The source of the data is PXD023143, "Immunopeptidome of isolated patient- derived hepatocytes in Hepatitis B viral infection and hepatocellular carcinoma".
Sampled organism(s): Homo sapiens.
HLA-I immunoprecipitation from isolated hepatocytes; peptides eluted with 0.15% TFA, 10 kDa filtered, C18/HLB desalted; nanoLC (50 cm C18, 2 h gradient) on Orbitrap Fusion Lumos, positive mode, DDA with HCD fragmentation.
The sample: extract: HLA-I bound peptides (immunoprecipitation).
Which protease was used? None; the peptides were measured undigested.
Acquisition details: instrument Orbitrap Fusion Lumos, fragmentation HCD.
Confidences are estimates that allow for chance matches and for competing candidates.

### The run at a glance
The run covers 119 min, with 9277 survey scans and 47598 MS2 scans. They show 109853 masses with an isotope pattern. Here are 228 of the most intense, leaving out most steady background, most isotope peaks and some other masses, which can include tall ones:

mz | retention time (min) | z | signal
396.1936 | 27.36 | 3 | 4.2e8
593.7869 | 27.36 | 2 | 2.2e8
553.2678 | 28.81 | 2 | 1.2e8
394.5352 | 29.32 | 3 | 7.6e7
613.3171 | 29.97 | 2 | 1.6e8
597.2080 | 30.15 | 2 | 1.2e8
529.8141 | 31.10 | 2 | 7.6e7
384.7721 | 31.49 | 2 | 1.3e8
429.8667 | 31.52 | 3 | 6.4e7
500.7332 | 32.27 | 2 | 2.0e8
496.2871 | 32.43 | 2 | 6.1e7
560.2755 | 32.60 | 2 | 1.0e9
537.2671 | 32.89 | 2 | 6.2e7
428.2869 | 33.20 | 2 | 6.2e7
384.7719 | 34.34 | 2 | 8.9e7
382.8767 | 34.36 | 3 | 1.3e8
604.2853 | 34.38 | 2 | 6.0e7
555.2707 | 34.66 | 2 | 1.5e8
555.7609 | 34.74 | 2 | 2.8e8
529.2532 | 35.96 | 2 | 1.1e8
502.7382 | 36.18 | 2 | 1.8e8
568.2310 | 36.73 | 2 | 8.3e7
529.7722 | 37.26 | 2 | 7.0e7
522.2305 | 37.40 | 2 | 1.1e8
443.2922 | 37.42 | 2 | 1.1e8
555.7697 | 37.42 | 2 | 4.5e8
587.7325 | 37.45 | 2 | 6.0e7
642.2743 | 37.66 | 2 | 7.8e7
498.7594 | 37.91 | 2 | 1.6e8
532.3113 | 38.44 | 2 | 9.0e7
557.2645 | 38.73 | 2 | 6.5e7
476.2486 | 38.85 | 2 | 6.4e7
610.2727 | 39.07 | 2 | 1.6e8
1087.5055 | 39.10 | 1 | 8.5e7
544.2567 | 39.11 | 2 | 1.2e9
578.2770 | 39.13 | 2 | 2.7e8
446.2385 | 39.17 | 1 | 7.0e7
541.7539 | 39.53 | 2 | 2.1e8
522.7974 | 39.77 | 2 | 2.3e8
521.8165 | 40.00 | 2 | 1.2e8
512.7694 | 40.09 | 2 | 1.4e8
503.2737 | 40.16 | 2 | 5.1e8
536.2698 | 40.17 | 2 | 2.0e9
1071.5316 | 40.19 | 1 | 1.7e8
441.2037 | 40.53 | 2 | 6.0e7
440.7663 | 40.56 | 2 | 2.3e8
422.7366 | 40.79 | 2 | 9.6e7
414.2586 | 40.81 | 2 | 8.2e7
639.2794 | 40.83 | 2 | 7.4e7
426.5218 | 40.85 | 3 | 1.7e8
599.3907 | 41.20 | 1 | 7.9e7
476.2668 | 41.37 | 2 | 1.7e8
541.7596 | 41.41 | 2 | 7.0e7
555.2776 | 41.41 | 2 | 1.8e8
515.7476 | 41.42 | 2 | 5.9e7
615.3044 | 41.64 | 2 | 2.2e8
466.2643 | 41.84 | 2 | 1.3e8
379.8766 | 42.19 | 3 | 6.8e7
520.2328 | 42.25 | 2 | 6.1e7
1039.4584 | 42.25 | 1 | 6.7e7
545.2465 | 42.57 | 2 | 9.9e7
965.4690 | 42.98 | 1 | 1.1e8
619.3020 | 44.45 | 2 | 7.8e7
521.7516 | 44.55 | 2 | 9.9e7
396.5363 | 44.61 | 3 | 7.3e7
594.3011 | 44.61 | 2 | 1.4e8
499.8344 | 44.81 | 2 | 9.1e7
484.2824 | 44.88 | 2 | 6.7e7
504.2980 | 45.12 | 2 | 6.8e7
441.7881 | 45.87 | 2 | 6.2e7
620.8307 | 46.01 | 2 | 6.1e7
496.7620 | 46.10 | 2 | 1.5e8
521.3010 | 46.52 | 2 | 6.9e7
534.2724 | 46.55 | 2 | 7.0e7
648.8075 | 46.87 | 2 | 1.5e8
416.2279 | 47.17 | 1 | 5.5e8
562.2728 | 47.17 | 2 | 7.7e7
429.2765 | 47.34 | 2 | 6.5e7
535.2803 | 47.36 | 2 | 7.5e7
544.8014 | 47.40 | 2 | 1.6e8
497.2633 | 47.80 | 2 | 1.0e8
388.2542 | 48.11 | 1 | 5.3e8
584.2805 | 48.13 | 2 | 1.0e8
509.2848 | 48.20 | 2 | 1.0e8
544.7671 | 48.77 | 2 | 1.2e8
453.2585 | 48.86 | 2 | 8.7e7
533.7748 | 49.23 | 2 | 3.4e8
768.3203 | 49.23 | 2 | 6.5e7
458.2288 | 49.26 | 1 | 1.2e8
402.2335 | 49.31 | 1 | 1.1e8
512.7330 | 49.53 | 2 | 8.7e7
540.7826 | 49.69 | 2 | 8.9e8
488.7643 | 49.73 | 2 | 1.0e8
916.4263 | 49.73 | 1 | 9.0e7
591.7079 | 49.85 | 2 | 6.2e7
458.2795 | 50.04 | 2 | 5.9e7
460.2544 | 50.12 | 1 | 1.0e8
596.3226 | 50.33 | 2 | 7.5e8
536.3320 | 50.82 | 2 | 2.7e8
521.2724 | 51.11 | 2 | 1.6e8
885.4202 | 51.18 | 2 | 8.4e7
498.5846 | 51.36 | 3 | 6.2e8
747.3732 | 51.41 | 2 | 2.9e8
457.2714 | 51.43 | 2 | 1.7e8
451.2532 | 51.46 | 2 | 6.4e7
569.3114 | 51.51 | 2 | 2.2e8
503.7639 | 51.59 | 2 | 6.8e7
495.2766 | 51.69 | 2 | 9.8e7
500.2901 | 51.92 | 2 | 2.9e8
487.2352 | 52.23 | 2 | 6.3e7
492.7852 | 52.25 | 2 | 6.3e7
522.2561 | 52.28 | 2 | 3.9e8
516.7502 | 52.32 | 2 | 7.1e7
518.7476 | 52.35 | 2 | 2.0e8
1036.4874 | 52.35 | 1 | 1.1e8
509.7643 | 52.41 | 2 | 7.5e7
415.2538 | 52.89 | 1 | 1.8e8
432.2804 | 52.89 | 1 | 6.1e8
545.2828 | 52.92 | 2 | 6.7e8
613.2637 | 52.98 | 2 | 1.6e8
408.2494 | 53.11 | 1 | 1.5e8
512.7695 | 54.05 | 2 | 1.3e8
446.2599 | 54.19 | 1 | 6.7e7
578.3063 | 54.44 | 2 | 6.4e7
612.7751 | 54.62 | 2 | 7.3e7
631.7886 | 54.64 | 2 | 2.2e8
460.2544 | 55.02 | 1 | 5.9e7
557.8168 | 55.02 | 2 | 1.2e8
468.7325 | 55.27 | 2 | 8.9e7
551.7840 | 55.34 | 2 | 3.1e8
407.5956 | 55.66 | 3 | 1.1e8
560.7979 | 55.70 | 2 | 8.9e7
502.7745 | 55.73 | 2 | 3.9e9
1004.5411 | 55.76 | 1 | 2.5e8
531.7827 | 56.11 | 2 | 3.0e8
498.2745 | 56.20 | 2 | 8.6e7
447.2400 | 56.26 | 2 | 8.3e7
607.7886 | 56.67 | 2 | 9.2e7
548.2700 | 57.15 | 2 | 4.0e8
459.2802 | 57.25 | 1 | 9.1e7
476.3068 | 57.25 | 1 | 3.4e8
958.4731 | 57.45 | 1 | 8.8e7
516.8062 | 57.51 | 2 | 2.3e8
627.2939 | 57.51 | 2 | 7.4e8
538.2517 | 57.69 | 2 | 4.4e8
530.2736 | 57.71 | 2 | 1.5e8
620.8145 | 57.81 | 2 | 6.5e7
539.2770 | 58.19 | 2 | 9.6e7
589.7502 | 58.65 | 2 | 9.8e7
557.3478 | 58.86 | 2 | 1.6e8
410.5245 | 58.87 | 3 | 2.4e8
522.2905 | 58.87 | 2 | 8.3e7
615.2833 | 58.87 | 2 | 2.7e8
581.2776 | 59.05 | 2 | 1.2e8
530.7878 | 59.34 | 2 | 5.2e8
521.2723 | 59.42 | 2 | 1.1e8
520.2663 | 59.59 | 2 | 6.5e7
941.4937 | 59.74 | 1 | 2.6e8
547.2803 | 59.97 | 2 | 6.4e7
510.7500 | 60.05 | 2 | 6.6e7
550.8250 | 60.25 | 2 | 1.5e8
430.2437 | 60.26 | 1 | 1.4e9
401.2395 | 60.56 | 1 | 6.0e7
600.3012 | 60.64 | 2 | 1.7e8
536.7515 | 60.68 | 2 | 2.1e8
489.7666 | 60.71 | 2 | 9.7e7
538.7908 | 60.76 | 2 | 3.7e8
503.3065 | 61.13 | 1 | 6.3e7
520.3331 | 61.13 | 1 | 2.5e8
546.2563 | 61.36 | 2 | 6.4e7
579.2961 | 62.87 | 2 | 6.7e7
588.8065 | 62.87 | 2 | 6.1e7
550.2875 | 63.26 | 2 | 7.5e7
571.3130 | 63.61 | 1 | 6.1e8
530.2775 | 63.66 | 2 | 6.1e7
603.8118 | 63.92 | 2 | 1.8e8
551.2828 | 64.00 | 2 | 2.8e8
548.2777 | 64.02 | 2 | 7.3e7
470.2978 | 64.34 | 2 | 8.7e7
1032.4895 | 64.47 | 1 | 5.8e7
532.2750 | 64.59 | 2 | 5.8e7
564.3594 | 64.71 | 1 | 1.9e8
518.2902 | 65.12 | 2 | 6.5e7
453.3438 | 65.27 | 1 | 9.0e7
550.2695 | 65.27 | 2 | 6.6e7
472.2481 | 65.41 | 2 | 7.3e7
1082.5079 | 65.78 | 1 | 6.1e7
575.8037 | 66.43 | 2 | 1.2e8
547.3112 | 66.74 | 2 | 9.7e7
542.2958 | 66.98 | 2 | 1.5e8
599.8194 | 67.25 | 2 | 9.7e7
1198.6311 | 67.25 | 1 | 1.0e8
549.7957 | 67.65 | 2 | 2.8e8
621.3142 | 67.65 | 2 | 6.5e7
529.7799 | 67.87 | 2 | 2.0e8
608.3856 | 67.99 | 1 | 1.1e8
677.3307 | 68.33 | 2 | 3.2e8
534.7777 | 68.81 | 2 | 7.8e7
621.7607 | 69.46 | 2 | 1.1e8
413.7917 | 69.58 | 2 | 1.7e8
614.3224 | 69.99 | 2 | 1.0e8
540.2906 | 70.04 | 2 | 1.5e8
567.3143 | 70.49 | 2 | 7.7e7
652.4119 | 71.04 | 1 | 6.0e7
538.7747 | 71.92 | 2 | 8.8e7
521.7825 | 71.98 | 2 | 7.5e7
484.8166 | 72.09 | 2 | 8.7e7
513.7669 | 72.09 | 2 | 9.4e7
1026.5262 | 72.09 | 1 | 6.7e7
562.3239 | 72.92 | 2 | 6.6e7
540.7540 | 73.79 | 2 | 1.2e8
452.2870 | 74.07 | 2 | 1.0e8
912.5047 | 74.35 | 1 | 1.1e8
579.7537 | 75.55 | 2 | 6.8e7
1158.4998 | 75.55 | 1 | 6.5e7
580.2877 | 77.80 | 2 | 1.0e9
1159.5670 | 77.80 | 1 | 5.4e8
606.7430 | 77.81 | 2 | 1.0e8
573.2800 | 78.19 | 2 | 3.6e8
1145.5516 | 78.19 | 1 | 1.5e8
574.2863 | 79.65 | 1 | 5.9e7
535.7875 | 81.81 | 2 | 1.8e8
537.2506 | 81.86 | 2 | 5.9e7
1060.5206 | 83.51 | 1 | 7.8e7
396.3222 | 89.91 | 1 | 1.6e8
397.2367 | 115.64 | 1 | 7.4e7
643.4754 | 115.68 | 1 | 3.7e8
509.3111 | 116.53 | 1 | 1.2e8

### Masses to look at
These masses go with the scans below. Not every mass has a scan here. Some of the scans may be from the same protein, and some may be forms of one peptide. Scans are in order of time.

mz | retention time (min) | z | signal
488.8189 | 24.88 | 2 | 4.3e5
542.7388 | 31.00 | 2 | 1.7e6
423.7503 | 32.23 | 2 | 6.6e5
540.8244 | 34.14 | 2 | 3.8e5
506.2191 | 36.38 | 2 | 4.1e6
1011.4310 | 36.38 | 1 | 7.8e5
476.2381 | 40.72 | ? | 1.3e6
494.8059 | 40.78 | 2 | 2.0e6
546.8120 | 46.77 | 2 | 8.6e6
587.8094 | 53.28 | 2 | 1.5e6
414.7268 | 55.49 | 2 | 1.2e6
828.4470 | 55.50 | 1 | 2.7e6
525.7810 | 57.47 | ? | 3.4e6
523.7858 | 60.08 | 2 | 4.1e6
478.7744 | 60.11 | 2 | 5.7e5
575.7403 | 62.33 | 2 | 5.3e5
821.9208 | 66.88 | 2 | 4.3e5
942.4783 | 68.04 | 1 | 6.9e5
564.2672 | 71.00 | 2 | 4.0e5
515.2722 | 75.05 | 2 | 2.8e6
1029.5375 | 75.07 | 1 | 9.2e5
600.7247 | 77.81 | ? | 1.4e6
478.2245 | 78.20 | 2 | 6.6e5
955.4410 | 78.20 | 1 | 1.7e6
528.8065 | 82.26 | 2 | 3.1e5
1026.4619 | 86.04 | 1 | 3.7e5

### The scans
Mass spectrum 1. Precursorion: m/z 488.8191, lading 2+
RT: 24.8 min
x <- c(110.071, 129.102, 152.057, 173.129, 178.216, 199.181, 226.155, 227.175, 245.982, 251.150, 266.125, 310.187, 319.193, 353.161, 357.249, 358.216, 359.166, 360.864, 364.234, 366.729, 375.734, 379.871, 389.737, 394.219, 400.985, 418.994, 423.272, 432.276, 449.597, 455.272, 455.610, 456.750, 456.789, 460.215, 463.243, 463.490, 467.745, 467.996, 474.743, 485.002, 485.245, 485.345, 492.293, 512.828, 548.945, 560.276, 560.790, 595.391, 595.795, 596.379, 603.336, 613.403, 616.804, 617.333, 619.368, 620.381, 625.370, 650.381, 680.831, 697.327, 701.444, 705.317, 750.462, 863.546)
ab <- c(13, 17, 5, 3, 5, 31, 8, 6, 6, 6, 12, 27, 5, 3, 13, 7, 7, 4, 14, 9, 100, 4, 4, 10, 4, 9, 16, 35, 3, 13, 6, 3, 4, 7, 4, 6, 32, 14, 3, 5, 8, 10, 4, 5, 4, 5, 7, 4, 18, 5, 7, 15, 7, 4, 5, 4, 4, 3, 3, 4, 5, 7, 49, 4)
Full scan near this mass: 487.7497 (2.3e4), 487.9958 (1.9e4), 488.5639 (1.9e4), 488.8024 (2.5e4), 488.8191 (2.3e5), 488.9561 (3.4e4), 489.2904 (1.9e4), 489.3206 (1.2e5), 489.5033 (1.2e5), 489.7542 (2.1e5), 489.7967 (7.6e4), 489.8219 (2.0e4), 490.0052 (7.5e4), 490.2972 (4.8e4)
Call: IIHQKPKL
Match confidence: very strong
Competing matches: nothing close
Matched peaks: 375.73 y(6)^2 | 750.46 y(6) | 432.28 y(7)^2 | 199.18 a(2) | 423.27 b(7)^2 | 613.40 y(5) | 364.23 b(3) | 110.07 H immonium | 357.25 y(3) | 266.13 int. HQ | 485.35 y(4) | 394.22 int. HQK | 226.16 int. KP | 251.15 int. IH | 227.18 b(2) | 596.38 y(5)-NH3 | 492.29 b(4) | 863.55 y(7)

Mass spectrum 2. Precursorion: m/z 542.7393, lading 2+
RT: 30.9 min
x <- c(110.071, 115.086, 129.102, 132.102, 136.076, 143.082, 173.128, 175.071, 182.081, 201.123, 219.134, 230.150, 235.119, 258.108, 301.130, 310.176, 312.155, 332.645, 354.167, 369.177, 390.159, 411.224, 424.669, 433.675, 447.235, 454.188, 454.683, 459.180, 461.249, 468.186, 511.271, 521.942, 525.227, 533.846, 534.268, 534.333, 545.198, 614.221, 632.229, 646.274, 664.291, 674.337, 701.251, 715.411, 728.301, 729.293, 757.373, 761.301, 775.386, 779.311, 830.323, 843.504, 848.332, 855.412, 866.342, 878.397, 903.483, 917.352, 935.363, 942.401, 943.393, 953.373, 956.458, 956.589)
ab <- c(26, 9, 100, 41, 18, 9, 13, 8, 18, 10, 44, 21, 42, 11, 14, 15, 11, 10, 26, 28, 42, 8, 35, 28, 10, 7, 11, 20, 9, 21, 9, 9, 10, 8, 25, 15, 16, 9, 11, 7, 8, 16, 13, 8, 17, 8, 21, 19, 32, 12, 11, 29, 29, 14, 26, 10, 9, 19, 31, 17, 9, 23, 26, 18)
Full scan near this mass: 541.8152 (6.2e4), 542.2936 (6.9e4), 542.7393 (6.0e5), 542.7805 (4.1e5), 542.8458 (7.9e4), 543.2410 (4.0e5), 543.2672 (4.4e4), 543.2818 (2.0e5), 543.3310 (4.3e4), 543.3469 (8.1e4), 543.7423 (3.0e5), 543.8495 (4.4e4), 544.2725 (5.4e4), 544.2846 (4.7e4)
Call: HPHYEDSSL
Match confidence: very strong
Competing matches: nothing close
Matched peaks: 219.13 y(2) | 235.12 b(2) | 390.16 b(6)^2 | 132.10 y(1) | 424.67 b(7)-H2O^2 | 935.36 b(8)-H2O | 848.33 b(7)-H2O | 433.68 b(7)^2 | 110.07 H immonium | 354.17 b(3)-H2O | 866.34 b(7) | 953.37 b(8) | 468.19 b(8)-H2O^2 | 761.30 b(6)-H2O | 136.08 Y immonium | 545.20 int. HYED | 301.13 int. HY | 779.31 b(6) | 201.12 y(2)-H2O | 332.65 b(5)^2 | 175.07 int. SS | 646.27 b(5)-H2O
Further peaks fit a co-eluting peptide: KTDESLTKY [z=2] - 182.08 y(1) | 230.15 b(2) | 310.18 y(2) | 411.22 y(3) | 674.34 b(6) | 775.39 b(7) | 855.41 y(7) | 903.48 b(8) | 956.46 y(8)

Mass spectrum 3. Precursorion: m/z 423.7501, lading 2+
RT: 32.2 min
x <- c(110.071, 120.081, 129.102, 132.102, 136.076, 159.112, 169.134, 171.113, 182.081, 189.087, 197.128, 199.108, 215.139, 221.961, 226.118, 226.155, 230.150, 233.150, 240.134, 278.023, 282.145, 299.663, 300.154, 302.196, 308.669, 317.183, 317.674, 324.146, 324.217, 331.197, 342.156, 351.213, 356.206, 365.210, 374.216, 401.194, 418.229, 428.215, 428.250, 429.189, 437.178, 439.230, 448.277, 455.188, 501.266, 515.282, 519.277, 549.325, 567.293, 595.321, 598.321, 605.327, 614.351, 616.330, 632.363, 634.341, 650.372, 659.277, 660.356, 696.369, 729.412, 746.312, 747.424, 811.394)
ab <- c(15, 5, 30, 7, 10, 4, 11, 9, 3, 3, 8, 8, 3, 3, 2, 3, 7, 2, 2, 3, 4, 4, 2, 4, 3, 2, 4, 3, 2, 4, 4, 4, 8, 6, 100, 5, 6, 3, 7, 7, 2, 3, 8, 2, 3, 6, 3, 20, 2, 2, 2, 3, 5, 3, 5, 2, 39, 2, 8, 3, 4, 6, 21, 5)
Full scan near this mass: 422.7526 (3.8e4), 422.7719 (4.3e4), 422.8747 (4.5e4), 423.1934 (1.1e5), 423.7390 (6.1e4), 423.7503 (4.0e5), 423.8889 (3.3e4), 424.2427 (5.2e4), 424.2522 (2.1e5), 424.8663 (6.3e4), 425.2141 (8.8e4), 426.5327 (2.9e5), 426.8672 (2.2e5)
Call: VPTTKSTL
Match confidence: very strong
Competing matches: nothing close
Matched peaks: 374.22 y(7)^2 | 650.37 y(6) | 747.42 y(7) | 549.33 y(5) | 169.13 a(2) | 171.11 int. PT-CO | 197.13 b(2) | 199.11 int. PT | 448.28 y(4) | 428.25 int. PTTK | 230.15 int. TK | 132.10 y(1) | 418.23 int. TTKS | 365.21 y(7)-H2O^2 | 515.28 int. PTTKS | 632.36 y(6)-H2O | 614.35 b(6) | 729.41 y(7)-H2O | 331.20 int. TTK | 282.15 int. PTT-H2O | 189.09 int. ST | 616.33 int. PTTKST | 215.14 y(2)-H2O | 233.15 y(2) | 300.15 int. PTT | 317.18 int. TKS

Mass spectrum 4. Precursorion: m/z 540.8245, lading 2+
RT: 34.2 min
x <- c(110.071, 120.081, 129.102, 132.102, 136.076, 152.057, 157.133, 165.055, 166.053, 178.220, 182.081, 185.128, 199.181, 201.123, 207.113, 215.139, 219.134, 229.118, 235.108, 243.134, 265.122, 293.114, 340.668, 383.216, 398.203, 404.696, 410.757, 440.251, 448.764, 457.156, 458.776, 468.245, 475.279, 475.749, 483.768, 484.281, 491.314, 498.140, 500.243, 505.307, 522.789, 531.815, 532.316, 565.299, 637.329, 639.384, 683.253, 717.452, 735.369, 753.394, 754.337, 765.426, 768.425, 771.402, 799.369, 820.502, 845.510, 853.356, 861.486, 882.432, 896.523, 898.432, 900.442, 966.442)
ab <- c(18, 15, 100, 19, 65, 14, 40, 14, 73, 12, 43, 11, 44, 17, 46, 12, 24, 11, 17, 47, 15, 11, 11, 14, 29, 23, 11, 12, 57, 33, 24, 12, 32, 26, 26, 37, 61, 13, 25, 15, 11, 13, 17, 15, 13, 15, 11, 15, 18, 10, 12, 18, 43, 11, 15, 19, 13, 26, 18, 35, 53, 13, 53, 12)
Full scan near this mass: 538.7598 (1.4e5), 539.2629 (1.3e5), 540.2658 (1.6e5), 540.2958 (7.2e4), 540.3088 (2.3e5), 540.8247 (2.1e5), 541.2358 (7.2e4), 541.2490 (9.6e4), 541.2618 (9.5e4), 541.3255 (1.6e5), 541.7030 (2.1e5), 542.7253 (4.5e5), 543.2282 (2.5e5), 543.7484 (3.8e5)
Call: ALKEKIHEL
Match confidence: very strong
Competing matches: nothing close
Matched peaks: 448.76 y(7)^2 | 896.52 y(7) | 243.13 y(2)-H2O | 768.43 y(6) | 157.13 a(2) | 475.28 b(8)^2 | 398.20 y(3) | 820.50 b(7) | 132.10 y(1) | 110.07 H immonium | 532.32 parent-NH3^2 | 639.38 y(5) | 505.31 y(8)^2 | 531.82 parent-H2O^2 | 440.25 y(7)-NH3^2 | 185.13 b(2) | 410.76 b(7)^2

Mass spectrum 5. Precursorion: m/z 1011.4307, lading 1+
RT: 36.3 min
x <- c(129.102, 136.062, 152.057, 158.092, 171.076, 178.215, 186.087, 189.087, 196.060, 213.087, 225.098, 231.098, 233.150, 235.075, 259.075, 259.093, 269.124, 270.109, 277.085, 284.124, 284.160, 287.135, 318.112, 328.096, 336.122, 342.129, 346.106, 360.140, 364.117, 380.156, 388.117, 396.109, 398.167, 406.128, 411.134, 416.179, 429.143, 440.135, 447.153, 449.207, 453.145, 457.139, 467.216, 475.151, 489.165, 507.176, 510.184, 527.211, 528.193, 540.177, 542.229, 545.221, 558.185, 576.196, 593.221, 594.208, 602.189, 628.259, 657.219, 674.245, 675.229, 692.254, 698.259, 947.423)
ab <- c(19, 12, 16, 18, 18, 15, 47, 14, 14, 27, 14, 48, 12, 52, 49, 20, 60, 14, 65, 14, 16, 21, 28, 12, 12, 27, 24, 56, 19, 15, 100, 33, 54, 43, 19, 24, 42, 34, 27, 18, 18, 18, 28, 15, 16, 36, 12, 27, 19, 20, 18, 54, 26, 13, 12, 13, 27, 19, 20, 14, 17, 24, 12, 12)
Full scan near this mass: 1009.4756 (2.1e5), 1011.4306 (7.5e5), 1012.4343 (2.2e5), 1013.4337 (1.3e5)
Call: NATEEM[+15.9949]STL
Match confidence: very strong
Competing matches: nothing close
Matched peaks: 388.12 int. EEM[+15.9949]-H2O | 360.14 int. TEE | 545.22 b(5) | 398.17 b(4)-H2O | 186.09 b(2) | 406.13 int. EEM[+15.9949] | 507.18 int. TEEM[+15.9949] | 318.11 int. M[+15.9949]ST-H2O | 467.22 y(4) | 527.21 b(5)-H2O | 342.13 int. TEE-H2O | 416.18 b(4) | 692.25 b(6) | 346.11 int. EM[+15.9949]S-H2O | 287.14 b(3) | 364.12 int. EM[+15.9949]S | 628.26 b(6)-CH4SO | 528.19 b(5)-NH3 | 158.09 a(2) | 449.21 y(4)-H2O | 675.23 b(6)-NH3 | 674.25 b(6)-H2O | 336.12 int. M[+15.9949]ST | 233.15 y(2)

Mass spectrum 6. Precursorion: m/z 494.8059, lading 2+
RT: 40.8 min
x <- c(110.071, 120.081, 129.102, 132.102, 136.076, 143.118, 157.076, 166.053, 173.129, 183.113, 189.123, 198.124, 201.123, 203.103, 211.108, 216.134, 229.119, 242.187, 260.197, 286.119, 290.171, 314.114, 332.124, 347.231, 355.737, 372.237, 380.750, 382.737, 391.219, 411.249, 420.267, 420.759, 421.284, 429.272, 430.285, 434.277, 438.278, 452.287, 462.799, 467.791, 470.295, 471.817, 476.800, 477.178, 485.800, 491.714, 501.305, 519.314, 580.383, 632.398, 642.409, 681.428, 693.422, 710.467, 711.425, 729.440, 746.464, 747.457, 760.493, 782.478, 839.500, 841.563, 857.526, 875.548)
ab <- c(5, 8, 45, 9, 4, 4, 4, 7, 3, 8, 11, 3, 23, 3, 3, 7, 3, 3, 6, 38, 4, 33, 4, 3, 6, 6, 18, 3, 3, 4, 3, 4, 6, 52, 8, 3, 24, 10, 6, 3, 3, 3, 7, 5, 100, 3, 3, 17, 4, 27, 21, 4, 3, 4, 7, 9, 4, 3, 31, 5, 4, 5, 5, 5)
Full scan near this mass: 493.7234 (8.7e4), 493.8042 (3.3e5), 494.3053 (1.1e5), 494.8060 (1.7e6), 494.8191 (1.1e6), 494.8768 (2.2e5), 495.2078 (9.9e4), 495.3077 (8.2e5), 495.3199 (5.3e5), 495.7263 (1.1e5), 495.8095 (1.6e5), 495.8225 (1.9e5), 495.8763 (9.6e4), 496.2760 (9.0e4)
Call: EVKLKTTGL
Match confidence: very strong
Competing matches: nothing close
Matched peaks: 485.80 parent-H2O^2 | 760.49 y(7) | 632.40 y(6) | 201.12 a(2) | 380.75 y(7)^2 | 519.31 y(5) | 189.12 y(2) | 452.29 b(4)-H2O | 132.10 y(1) | 430.29 y(8)^2 | 372.24 y(7)-NH3^2 | 782.48 b(7)-H2O | 681.43 b(6)-H2O | 290.17 y(3) | 839.50 b(8)-H2O | 580.38 b(5)-H2O | 229.12 b(2) | 203.10 int. TT | 211.11 b(2)-H2O | 242.19 int. KL | 470.30 b(4) | 391.22 y(4) | 501.31 y(5)-H2O

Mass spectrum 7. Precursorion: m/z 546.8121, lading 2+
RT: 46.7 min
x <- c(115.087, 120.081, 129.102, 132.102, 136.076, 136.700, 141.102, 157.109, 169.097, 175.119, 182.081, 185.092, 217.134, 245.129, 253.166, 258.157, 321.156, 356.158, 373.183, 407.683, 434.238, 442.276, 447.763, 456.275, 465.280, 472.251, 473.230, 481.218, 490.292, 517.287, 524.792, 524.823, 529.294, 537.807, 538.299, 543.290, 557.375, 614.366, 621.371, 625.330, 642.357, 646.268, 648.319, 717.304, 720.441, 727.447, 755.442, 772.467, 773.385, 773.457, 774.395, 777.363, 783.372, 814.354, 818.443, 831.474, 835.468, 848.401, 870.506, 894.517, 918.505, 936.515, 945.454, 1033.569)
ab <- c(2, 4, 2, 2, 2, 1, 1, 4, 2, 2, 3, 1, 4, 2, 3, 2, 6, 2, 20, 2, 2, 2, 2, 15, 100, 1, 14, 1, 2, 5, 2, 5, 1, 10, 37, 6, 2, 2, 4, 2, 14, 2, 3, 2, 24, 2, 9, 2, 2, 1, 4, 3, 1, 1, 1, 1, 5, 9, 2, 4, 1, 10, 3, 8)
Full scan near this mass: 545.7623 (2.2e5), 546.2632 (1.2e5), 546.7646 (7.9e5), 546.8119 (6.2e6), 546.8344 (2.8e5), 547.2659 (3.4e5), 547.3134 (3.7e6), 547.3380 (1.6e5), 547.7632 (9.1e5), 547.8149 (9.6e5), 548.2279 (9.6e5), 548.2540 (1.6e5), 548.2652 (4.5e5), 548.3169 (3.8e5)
Call: RTDVAVLRY
Match confidence: very strong
Competing matches: nothing close
Matched peaks: 538.30 parent-NH3^2 | 720.44 y(6) | 373.18 b(3) | 456.28 b(8)^2 | 642.36 b(6) | 537.81 parent-H2O^2 | 936.52 y(8) | 755.44 b(7) | 543.29 b(5) | 321.16 y(2)-NH3 | 835.47 y(7) | 621.37 y(5) | 894.52 b(8)-NH3 | 182.08 y(1) | 614.37 a(6) | 136.08 Y immonium | 447.76 b(8)-NH3^2 | 727.45 a(7) | 434.24 y(3)-NH3 | 356.16 b(3)-NH3 | 258.16 b(2) | 625.33 b(6)-NH3 | 472.25 b(4) | 918.51 y(8)-H2O | 818.44 y(7)-NH3
Further peaks fit a co-eluting peptide: FPAESDKDAL [z=2] - 132.10 y(1) | 245.13 b(2) | 648.32 y(6) | 777.36 y(7) | 848.40 y(8) | 945.45 y(9)

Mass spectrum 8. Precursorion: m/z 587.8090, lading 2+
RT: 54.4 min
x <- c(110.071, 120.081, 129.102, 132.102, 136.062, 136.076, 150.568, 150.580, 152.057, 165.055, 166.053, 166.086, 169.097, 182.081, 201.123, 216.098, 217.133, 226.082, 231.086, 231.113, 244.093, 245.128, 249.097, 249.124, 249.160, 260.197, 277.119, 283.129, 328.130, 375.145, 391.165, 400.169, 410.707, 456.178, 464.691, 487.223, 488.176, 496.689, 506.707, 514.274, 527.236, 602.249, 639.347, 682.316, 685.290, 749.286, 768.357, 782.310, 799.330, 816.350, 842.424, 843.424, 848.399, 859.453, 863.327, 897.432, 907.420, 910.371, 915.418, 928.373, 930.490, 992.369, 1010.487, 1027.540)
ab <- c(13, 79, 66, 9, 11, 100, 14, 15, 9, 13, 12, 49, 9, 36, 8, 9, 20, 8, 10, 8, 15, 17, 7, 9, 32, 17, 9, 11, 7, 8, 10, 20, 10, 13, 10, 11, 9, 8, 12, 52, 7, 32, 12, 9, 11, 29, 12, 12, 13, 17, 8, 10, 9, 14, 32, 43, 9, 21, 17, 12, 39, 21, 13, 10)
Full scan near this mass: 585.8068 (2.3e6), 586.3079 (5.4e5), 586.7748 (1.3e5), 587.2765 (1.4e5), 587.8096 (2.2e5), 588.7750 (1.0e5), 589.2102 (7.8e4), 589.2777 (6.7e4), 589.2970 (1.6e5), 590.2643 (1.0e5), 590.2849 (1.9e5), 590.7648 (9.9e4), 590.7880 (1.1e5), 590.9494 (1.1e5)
Call: FPAQEENVKL
Match confidence: very strong
Competing matches: nothing close
Matched peaks: 120.08 F immonium | 514.27 y(9)^2 | 930.49 y(8) | 217.13 a(2) | 816.35 b(7) | 915.42 b(8) | 260.20 y(2) | 245.13 b(2) | 859.45 y(7) | 799.33 b(7)-NH3 | 1027.54 y(9) | 132.10 y(1) | 842.42 y(7)-NH3

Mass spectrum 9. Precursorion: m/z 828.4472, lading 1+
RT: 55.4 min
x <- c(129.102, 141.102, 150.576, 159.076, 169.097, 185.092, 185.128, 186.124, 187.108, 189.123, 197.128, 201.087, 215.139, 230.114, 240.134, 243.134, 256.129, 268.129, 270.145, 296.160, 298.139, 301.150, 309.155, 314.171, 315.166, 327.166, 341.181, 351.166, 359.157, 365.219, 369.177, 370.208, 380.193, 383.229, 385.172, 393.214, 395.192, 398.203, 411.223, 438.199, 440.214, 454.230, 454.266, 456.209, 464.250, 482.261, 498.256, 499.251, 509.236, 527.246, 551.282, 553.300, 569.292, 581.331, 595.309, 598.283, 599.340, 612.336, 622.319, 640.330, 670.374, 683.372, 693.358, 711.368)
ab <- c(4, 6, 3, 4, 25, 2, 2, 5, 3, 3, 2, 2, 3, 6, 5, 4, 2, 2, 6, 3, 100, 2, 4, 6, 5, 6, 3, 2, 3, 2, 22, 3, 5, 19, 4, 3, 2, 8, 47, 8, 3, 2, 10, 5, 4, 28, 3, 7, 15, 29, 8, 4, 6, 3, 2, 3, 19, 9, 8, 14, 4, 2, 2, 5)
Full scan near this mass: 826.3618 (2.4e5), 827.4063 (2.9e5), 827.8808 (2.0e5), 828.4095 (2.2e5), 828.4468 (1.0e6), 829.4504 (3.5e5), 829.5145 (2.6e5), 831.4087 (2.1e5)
Call: SAAPAEIAV
Match confidence: very strong
Competing matches: nothing close
Matched peaks: 298.14 int. PAE | 411.22 int. PAEI | 527.25 b(6) | 482.26 int. PAEIA | 369.18 int. APAE | 599.34 y(6) | 509.24 b(6)-H2O | 640.33 b(7) | 612.34 a(7) | 622.32 b(7)-H2O | 398.20 b(5) | 499.25 a(6) | 327.17 b(4) | 314.17 int. AEI | 230.11 b(3) | 380.19 b(5)-H2O | 240.13 int. AAP | 711.37 b(8) | 159.08 b(2) | 309.16 b(4)-H2O | 670.37 y(7) | 581.33 y(6)-H2O | 189.12 y(2) | 296.16 int. AEI-H2O | 370.21 a(5) | 693.36 b(8)-H2O | 683.37 a(8)

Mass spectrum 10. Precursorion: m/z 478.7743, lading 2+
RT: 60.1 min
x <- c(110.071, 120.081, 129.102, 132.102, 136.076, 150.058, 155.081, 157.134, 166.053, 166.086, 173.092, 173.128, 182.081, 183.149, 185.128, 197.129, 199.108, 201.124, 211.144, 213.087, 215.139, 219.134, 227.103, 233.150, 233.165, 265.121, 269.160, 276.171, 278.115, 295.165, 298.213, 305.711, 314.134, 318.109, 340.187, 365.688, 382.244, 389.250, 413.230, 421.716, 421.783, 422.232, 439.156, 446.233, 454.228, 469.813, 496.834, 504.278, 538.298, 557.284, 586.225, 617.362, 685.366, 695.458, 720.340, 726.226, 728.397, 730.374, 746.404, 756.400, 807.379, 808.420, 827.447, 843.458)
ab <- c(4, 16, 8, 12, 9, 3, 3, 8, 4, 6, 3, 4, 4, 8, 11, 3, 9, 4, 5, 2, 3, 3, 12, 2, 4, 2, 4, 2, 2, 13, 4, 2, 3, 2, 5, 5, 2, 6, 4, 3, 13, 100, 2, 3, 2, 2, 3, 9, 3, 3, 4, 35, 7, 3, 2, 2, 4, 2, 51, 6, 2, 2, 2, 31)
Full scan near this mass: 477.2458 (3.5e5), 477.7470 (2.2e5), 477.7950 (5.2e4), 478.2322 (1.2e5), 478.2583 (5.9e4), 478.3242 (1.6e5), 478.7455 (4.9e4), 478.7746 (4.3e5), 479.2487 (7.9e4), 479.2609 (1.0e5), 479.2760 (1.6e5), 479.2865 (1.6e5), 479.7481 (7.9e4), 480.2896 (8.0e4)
Call: LPELDRTL
Match confidence: very strong
Competing matches: nothing close
Matched peaks: 422.23 y(7)^2 | 746.40 y(6) | 617.36 y(5) | 843.46 y(7) | 227.10 int. PE | 132.10 y(1) | 504.28 y(4) | 199.11 int. PE-CO | 183.15 a(2) | 389.25 y(3) | 211.14 b(2) | 340.19 b(3) | 413.23 b(7)^2 | 728.40 y(6)-H2O | 215.14 y(2)-H2O | 808.42 b(7)-NH3 | 233.15 y(2)

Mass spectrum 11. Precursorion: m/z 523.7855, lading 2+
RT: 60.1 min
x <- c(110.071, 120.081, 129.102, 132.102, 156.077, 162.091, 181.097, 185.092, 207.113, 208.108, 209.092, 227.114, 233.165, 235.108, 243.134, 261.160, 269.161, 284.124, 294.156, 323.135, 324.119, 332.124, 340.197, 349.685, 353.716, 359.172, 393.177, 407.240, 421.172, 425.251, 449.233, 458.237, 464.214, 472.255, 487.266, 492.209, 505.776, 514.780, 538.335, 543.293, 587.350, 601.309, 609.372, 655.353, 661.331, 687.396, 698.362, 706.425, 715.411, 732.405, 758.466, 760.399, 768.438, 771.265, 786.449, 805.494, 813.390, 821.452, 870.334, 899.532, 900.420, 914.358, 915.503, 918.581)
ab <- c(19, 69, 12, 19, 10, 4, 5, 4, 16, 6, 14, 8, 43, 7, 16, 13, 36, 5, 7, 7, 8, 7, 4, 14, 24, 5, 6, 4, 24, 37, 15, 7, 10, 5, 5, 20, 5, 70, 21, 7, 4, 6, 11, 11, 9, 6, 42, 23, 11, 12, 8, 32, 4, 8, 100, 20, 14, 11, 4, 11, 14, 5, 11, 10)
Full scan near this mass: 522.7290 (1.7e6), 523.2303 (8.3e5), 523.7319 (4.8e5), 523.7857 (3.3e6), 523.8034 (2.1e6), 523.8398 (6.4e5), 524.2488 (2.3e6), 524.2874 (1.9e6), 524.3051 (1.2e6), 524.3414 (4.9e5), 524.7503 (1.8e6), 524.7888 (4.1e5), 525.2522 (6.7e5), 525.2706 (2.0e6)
Call: QPDPAIGVHL
Match confidence: very strong
Competing matches: nothing close
Matched peaks: 514.78 parent-H2O^2 | 425.25 y(4) | 269.16 y(2) | 760.40 b(8)-H2O | 353.72 y(7)^2 | 421.17 b(4)-NH3 | 706.43 y(7) | 538.34 y(5) | 492.21 b(5)-NH3 | 110.07 H immonium | 132.10 y(1) | 449.23 b(9)-H2O^2 | 209.09 b(2)-NH3 | 609.37 y(6) | 821.45 y(8) | 661.33 b(7)-H2O | 324.12 b(3)-NH3 | 323.14 b(3)-H2O | 458.24 b(9)^2 | 294.16 int. GVH | 208.11 b(2)-H2O | 284.12 int. DPA | 407.24 y(4)-H2O
Further peaks fit a co-eluting peptide: FLAQRAVEL [z=2] - 261.16 b(2) | 587.35 y(5) | 687.40 b(6) | 715.41 y(6) | 786.45 y(7) | 899.53 y(8) | 915.50 b(8)

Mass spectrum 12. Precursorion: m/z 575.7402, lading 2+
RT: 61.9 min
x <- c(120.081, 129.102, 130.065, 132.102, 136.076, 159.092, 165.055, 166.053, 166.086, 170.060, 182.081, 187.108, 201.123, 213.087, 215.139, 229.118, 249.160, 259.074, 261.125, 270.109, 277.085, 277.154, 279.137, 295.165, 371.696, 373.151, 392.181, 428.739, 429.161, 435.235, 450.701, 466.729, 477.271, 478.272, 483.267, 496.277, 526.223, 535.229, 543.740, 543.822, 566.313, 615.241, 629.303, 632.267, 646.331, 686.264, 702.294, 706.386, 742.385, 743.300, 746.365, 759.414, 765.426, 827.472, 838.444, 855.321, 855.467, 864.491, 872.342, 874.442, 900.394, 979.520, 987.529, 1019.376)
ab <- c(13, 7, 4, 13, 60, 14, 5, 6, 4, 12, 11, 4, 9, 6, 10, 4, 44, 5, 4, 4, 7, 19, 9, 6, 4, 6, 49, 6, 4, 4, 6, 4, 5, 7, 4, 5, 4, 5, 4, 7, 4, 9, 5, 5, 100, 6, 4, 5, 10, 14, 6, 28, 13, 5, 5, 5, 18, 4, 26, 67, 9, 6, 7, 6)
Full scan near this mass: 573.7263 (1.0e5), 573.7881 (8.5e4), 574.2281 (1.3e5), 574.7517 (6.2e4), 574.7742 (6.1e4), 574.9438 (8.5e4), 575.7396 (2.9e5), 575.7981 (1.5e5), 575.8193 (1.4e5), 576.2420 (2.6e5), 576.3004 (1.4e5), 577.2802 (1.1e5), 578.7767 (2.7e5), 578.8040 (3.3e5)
Call: WPTDDQEM[+15.9949]L
Match confidence: strong
Competing matches: nothing close
Matched peaks: 872.34 b(7) | 159.09 W immonium | 743.30 b(6) | 132.10 y(1) | 215.14 y(2)-CH4SO | 279.14 y(2) | 900.39 y(8)-CH4SO | 615.24 b(5) | 1019.38 b(8) | 855.32 b(7)-NH3 | 702.29 y(6)-CH4SO | 543.74 parent-CH4SO^2 | 261.13 y(2)-H2O

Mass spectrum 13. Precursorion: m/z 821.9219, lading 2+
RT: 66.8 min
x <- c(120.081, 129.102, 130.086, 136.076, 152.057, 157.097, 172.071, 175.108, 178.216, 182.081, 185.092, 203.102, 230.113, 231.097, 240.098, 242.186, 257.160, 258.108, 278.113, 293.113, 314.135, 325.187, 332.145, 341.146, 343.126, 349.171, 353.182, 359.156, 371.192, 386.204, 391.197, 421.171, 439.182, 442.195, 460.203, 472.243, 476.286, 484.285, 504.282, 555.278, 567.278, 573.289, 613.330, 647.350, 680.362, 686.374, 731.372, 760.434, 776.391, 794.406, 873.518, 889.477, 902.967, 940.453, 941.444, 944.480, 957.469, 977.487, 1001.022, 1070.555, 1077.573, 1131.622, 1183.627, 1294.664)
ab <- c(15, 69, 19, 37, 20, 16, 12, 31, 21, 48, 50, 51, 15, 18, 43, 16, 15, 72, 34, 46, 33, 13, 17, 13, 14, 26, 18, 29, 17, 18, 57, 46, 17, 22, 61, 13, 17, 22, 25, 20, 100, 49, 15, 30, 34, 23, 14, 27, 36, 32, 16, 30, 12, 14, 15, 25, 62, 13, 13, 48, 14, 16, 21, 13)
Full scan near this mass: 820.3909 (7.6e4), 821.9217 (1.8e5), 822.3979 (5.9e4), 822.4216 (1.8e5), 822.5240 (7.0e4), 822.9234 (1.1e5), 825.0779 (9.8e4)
Call: TTEQILYNIKQEY
Match confidence: very strong
Competing matches: nothing close
Matched peaks: 567.28 y(4) | 258.11 int. EQ | 957.47 y(7) | 460.20 b(4) | 391.20 int. LYN | 203.10 b(2) | 185.09 b(2)-H2O | 573.29 b(5) | 1070.56 y(8) | 182.08 y(1) | 421.17 y(3)-H2O | 293.11 y(2)-H2O | 240.10 int. EQ-H2O | 136.08 Y immonium | 776.39 y(6)-H2O | 278.11 int. YN | 680.36 y(5) | 314.14 b(3)-H2O | 794.41 y(6) | 175.11 a(2) | 647.35 y(10)-H2O^2 | 359.16 int. TEQ | 504.28 int. ILYN | 686.37 b(6) | 442.20 b(4)-H2O | 484.29 int. NIKQ | 1183.63 y(9) | 555.28 b(5)-H2O | 353.18 int. EQI-H2O | 386.20 int. KQE | 231.10 int. TE | 439.18 y(3) | 371.19 int. EQI | 332.15 b(3) | 242.19 int. IK | 230.11 int. EQ-CO | 257.16 int. KQ | 1294.66 y(10)-NH3 | 472.24 int. TEQI | 341.15 int. TEQ-H2O

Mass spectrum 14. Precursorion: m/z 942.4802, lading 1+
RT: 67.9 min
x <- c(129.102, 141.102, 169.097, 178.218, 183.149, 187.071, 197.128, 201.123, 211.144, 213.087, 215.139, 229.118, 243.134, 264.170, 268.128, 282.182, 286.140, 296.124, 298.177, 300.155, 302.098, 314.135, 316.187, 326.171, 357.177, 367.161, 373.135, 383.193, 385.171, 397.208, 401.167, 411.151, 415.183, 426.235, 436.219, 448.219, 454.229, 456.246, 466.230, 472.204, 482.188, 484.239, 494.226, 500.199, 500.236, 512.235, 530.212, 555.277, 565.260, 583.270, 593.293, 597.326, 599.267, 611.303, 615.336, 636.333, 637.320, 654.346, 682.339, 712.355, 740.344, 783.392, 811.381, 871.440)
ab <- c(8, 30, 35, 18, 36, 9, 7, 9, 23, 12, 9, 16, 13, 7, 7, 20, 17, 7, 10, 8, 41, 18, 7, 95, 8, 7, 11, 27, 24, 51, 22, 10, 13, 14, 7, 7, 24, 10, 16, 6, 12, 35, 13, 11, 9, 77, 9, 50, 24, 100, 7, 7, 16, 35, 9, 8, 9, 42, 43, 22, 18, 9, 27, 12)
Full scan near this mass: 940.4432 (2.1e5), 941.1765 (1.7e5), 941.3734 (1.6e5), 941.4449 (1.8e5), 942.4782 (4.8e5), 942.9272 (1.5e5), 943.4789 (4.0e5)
Call: APLDGEVEL
Match confidence: very strong
Competing matches: nothing close
Matched peaks: 583.27 b(6) | 326.17 int. PLD | 512.24 int. PLDGE | 397.21 b(4) | 555.28 a(6) | 682.34 b(7) | 654.35 a(7) | 302.10 int. DGE | 611.30 int. PLDGEV | 169.10 b(2) | 141.10 a(2) | 383.19 int. PLDG | 811.38 b(8) | 565.26 b(6)-H2O | 454.23 b(5) | 401.17 int. DGEV | 282.18 b(3) | 286.14 int. LDG | 426.24 a(5) | 243.13 y(2)-H2O | 415.18 int. LDGE | 871.44 y(8) | 783.39 a(8) | 436.22 b(5)-H2O

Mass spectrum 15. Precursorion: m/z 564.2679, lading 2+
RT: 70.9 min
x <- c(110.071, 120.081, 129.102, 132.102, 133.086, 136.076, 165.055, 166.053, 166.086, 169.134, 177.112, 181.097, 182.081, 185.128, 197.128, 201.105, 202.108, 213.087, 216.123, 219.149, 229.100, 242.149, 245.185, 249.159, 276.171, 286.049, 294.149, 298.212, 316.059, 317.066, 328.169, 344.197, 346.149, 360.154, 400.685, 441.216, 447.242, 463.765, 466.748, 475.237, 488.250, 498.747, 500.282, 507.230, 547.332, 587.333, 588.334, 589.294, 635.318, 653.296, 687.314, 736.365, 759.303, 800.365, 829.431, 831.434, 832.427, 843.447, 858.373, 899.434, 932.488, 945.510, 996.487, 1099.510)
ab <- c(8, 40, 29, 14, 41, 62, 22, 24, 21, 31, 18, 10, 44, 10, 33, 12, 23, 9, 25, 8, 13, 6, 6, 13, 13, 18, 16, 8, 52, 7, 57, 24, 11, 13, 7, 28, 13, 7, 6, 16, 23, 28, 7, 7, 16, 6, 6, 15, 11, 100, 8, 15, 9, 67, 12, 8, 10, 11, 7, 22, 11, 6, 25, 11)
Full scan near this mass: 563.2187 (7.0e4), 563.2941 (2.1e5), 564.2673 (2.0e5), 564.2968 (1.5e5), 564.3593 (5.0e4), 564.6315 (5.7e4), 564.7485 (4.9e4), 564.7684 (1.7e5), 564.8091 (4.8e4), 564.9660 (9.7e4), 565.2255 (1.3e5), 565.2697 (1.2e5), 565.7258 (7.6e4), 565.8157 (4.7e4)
Call: MPVFPDFKM[+15.9949]
Match confidence: very strong
Competing matches: nothing close
Matched peaks: 653.30 y(5) | 800.37 y(6) | 328.17 b(3) | 120.08 F immonium | 441.22 y(3) | 498.75 y(8)^2 | 996.49 y(8) | 166.05 y(1) | 344.20 int. PVF | 488.25 int. PDFK | 899.43 y(7) | 475.24 b(4) | 294.15 y(2) | 736.37 y(6)-CH4SO | 589.29 y(5)-CH4SO | 447.24 a(4) | 360.15 int. FPD | 229.10 b(2) | 201.11 a(2) | 932.49 y(8)-CH4SO | 687.31 b(6) | 400.69 y(6)^2 | 466.75 y(8)-CH4SO^2

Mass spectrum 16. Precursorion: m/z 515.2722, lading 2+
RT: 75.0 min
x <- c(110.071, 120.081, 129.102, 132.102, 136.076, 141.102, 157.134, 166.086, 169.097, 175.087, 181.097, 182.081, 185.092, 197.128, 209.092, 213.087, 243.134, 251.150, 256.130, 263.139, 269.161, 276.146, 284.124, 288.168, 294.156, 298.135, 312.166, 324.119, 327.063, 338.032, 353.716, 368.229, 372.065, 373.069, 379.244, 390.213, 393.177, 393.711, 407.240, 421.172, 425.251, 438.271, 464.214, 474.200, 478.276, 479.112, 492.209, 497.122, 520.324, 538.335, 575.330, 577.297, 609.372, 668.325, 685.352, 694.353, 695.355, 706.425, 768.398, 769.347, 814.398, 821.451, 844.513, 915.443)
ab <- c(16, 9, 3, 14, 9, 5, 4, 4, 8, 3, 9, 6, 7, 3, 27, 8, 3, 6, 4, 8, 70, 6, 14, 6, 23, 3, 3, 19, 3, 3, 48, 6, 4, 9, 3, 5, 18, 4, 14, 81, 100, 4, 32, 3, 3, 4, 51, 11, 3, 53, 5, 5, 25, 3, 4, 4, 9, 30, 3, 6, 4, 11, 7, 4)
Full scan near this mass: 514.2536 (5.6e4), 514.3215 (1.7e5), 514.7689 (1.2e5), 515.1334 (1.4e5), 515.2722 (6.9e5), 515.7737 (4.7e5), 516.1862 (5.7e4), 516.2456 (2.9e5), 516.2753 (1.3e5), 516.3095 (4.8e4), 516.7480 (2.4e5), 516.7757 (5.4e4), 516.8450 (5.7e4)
Relative to scan 11, this peptide measures about 17.03 Da lighter. The peaks in common include that scan's y(1), y(2), y(4), y(5), y(6), y(7), y(7)^2 and y(8).
Call: [-17.0265]-QPDPAIGVHL
Match confidence: very strong
Competing matches: nothing close
Matched peaks: 425.25 y(4) | 421.17 b(4) | 269.16 y(2) | 538.34 y(5) | 492.21 b(5) | 353.72 y(7)^2 | 464.21 a(5) | 706.43 y(7) | 209.09 b(2) | 609.37 y(6) | 294.16 int. GVH | 324.12 b(3) | 393.18 a(4) | 110.07 H immonium | 407.24 y(4)-H2O | 132.10 y(1) | 284.12 int. DPA | 821.45 y(8) | 181.10 a(2) | 213.09 int. PD | 169.10 int. PA | 185.09 int. PD-CO | 368.23 y(3) | 251.15 y(2)-H2O | 141.10 int. PA-CO | 575.33 int. PAIGVH | 438.27 int. PAIGV | 474.20 b(5)-H2O

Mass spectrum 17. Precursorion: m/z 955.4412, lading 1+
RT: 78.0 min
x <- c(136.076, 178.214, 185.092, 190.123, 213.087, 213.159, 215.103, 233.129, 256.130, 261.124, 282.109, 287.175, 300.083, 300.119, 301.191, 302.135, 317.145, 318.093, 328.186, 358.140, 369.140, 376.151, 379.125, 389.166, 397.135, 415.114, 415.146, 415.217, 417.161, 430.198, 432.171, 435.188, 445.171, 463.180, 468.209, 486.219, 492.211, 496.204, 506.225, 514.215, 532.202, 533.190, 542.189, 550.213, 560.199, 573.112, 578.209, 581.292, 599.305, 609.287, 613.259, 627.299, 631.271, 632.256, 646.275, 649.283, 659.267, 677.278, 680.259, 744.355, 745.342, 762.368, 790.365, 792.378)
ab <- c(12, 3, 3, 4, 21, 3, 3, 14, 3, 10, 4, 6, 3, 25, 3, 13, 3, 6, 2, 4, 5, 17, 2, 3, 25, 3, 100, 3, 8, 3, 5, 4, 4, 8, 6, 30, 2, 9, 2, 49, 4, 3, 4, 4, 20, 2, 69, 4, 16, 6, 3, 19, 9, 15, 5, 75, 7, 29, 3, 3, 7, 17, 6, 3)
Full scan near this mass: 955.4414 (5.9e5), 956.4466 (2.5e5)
Call: YPDSDVLF
Match confidence: very strong
Competing matches: nothing close
Matched peaks: 415.15 int. PDSD | 649.28 a(6) | 578.21 b(5) | 514.22 int. PDSDV | 677.28 b(6) | 300.12 int. PDS | 560.20 b(5)-H2O | 627.30 int. PDSDVL | 762.37 a(7) | 376.15 b(3) | 233.13 a(2) | 302.14 int. SDV | 136.08 Y immonium | 261.12 b(2) | 463.18 b(4) | 417.16 int. DSDV | 659.27 b(6)-H2O | 790.37 b(7) | 318.09 int. DSD | 435.19 a(4) | 550.21 a(5) | 282.11 int. PDS-H2O | 445.17 b(4)-H2O | 415.22 int. SDVL | 792.38 y(7) | 300.08 int. DSD-H2O | 328.19 int. DVL

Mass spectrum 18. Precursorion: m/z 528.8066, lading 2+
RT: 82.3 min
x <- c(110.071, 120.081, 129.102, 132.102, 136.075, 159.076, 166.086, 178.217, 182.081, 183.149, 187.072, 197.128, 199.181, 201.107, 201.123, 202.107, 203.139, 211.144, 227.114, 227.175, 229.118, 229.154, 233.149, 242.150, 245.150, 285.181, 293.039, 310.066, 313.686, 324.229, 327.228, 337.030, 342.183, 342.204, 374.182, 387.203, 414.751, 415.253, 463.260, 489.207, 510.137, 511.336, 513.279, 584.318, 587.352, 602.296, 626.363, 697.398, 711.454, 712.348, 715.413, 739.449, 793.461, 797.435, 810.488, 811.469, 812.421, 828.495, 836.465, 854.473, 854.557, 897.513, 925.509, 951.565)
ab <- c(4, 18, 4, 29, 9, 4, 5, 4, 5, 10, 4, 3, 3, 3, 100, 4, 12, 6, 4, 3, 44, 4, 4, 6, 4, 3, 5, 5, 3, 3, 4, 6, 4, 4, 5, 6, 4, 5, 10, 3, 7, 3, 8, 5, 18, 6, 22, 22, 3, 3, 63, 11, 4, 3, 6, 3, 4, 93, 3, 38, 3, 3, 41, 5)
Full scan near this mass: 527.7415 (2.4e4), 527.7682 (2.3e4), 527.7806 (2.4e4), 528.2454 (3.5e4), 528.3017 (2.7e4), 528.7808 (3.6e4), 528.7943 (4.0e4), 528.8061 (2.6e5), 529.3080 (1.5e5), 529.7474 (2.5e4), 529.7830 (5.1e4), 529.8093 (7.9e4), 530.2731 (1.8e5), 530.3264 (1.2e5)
Call: DLLQRLDAL
Match confidence: very strong
Competing matches: nothing close
Matched peaks: 201.12 a(2) | 828.50 y(7) | 715.41 y(6) | 229.12 b(2) | 925.51 b(8) | 854.47 b(7) | 132.10 y(1) | 626.36 b(5) | 697.40 y(6)-H2O | 587.35 y(5) | 203.14 y(2) | 739.45 b(6) | 463.26 b(8)^2 | 513.28 int. QRLD | 242.15 int. LQ | 810.49 y(7)-H2O | 187.07 int. DA | 159.08 int. DA-CO | 342.20 b(3) | 414.75 y(7)^2 | 836.47 b(7)-H2O | 199.18 int. LL-CO | 711.45 a(6) | 313.69 b(5)^2 | 227.18 int. LL | 811.47 y(7)-NH3 | 511.34 int. LLQR | 897.51 a(8)

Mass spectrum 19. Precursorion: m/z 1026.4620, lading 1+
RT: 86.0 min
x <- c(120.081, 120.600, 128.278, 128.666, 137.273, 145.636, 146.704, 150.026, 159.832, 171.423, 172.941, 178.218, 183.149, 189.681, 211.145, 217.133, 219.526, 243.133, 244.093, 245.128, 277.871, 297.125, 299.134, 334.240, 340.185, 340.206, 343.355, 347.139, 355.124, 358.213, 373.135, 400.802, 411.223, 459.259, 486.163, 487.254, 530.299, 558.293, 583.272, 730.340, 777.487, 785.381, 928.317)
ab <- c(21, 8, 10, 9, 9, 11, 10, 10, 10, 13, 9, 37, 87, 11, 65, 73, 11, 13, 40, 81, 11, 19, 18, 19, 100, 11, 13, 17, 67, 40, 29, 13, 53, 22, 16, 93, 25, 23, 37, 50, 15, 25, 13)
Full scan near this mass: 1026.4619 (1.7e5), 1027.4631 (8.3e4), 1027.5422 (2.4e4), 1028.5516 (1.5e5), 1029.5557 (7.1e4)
Call: FPIEAGDMF
Match confidence: very strong
Competing matches: nothing close
Matched peaks: 340.19 int. PIE | 487.25 b(4) | 245.13 b(2) | 217.13 a(2) | 411.22 int. PIEA | 730.34 b(7) | 244.09 int. AGD | 358.21 b(3) | 583.27 int. PIEAGD | 373.14 int. EAGD | 530.30 a(5) | 558.29 b(5) | 459.26 a(4) | 120.08 F immonium | 297.13 y(2)

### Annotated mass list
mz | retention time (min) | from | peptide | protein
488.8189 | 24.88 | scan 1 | IIHQKPKL | PIGK
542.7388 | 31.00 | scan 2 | HPHYEDSSL | DPY19L3
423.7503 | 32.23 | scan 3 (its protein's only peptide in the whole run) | VPTTKSTL | MPRIP (rests on one peptide)
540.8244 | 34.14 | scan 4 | ALKEKIHEL | FILIP1
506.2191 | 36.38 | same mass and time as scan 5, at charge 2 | NATEEM[+15.9949]STL | PLCB3
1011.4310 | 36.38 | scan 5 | NATEEM[+15.9949]STL | PLCB3
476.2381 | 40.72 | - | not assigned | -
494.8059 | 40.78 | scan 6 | EVKLKTTGL | SRPK2
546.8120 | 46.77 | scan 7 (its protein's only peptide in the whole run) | RTDVAVLRY | AMOTL1 (rests on one peptide)
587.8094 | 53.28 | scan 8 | FPAQEENVKL | DPY19L3
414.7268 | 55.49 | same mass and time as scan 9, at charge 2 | SAAPAEIAV | FILIP1
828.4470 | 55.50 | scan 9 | SAAPAEIAV | FILIP1
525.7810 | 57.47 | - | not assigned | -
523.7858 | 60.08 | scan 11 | QPDPAIGVHL | PIGK
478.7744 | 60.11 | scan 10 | LPELDRTL | PCNT
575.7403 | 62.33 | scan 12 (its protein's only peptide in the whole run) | WPTDDQEM[+15.9949]L | PTPN2 (rests on one peptide)
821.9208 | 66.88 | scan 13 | TTEQILYNIKQEY | AKIRIN2
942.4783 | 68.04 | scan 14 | APLDGEVEL | PCNT
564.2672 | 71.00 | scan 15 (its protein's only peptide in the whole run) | MPVFPDFKM[+15.9949] | PAF1 (rests on one peptide)
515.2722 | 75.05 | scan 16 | [-17.0265]-QPDPAIGVHL | PIGK
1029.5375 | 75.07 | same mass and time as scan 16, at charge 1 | [-17.0265]-QPDPAIGVHL | PIGK
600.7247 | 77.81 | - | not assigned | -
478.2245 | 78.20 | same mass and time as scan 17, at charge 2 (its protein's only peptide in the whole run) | YPDSDVLF | CYP7B1 (rests on one peptide)
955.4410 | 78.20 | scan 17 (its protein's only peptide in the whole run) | YPDSDVLF | CYP7B1 (rests on one peptide)
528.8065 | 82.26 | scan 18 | DLLQRLDAL | NUDT5
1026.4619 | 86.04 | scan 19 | FPIEAGDMF | PDLIM5

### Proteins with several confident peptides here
- Scans 1, 11 and 16: 2 peptides of GPI-anchor transamidase (PIGK, Q92643). These scans cover residues 236-245 and 354-361 of its 395 residues.
- Scans 2 and 8: 2 peptides of Protein C-mannosyl-transferase DPY19L3 (DPY19L3, Q6ZPD9). These scans cover residues 19-28 and 596-604 of its 716 residues.
- Scans 4 and 9: 2 peptides of Filamin-A-interacting protein 1 (FILIP1, Q7Z7B0). These scans cover residues 726-734 and 1015-1023 of its 1213 residues.
- Scans 10 and 14: 2 peptides of Pericentrin (PCNT, O95613). These scans cover residues 1215-1222 and 1523-1531 of its 3336 residues.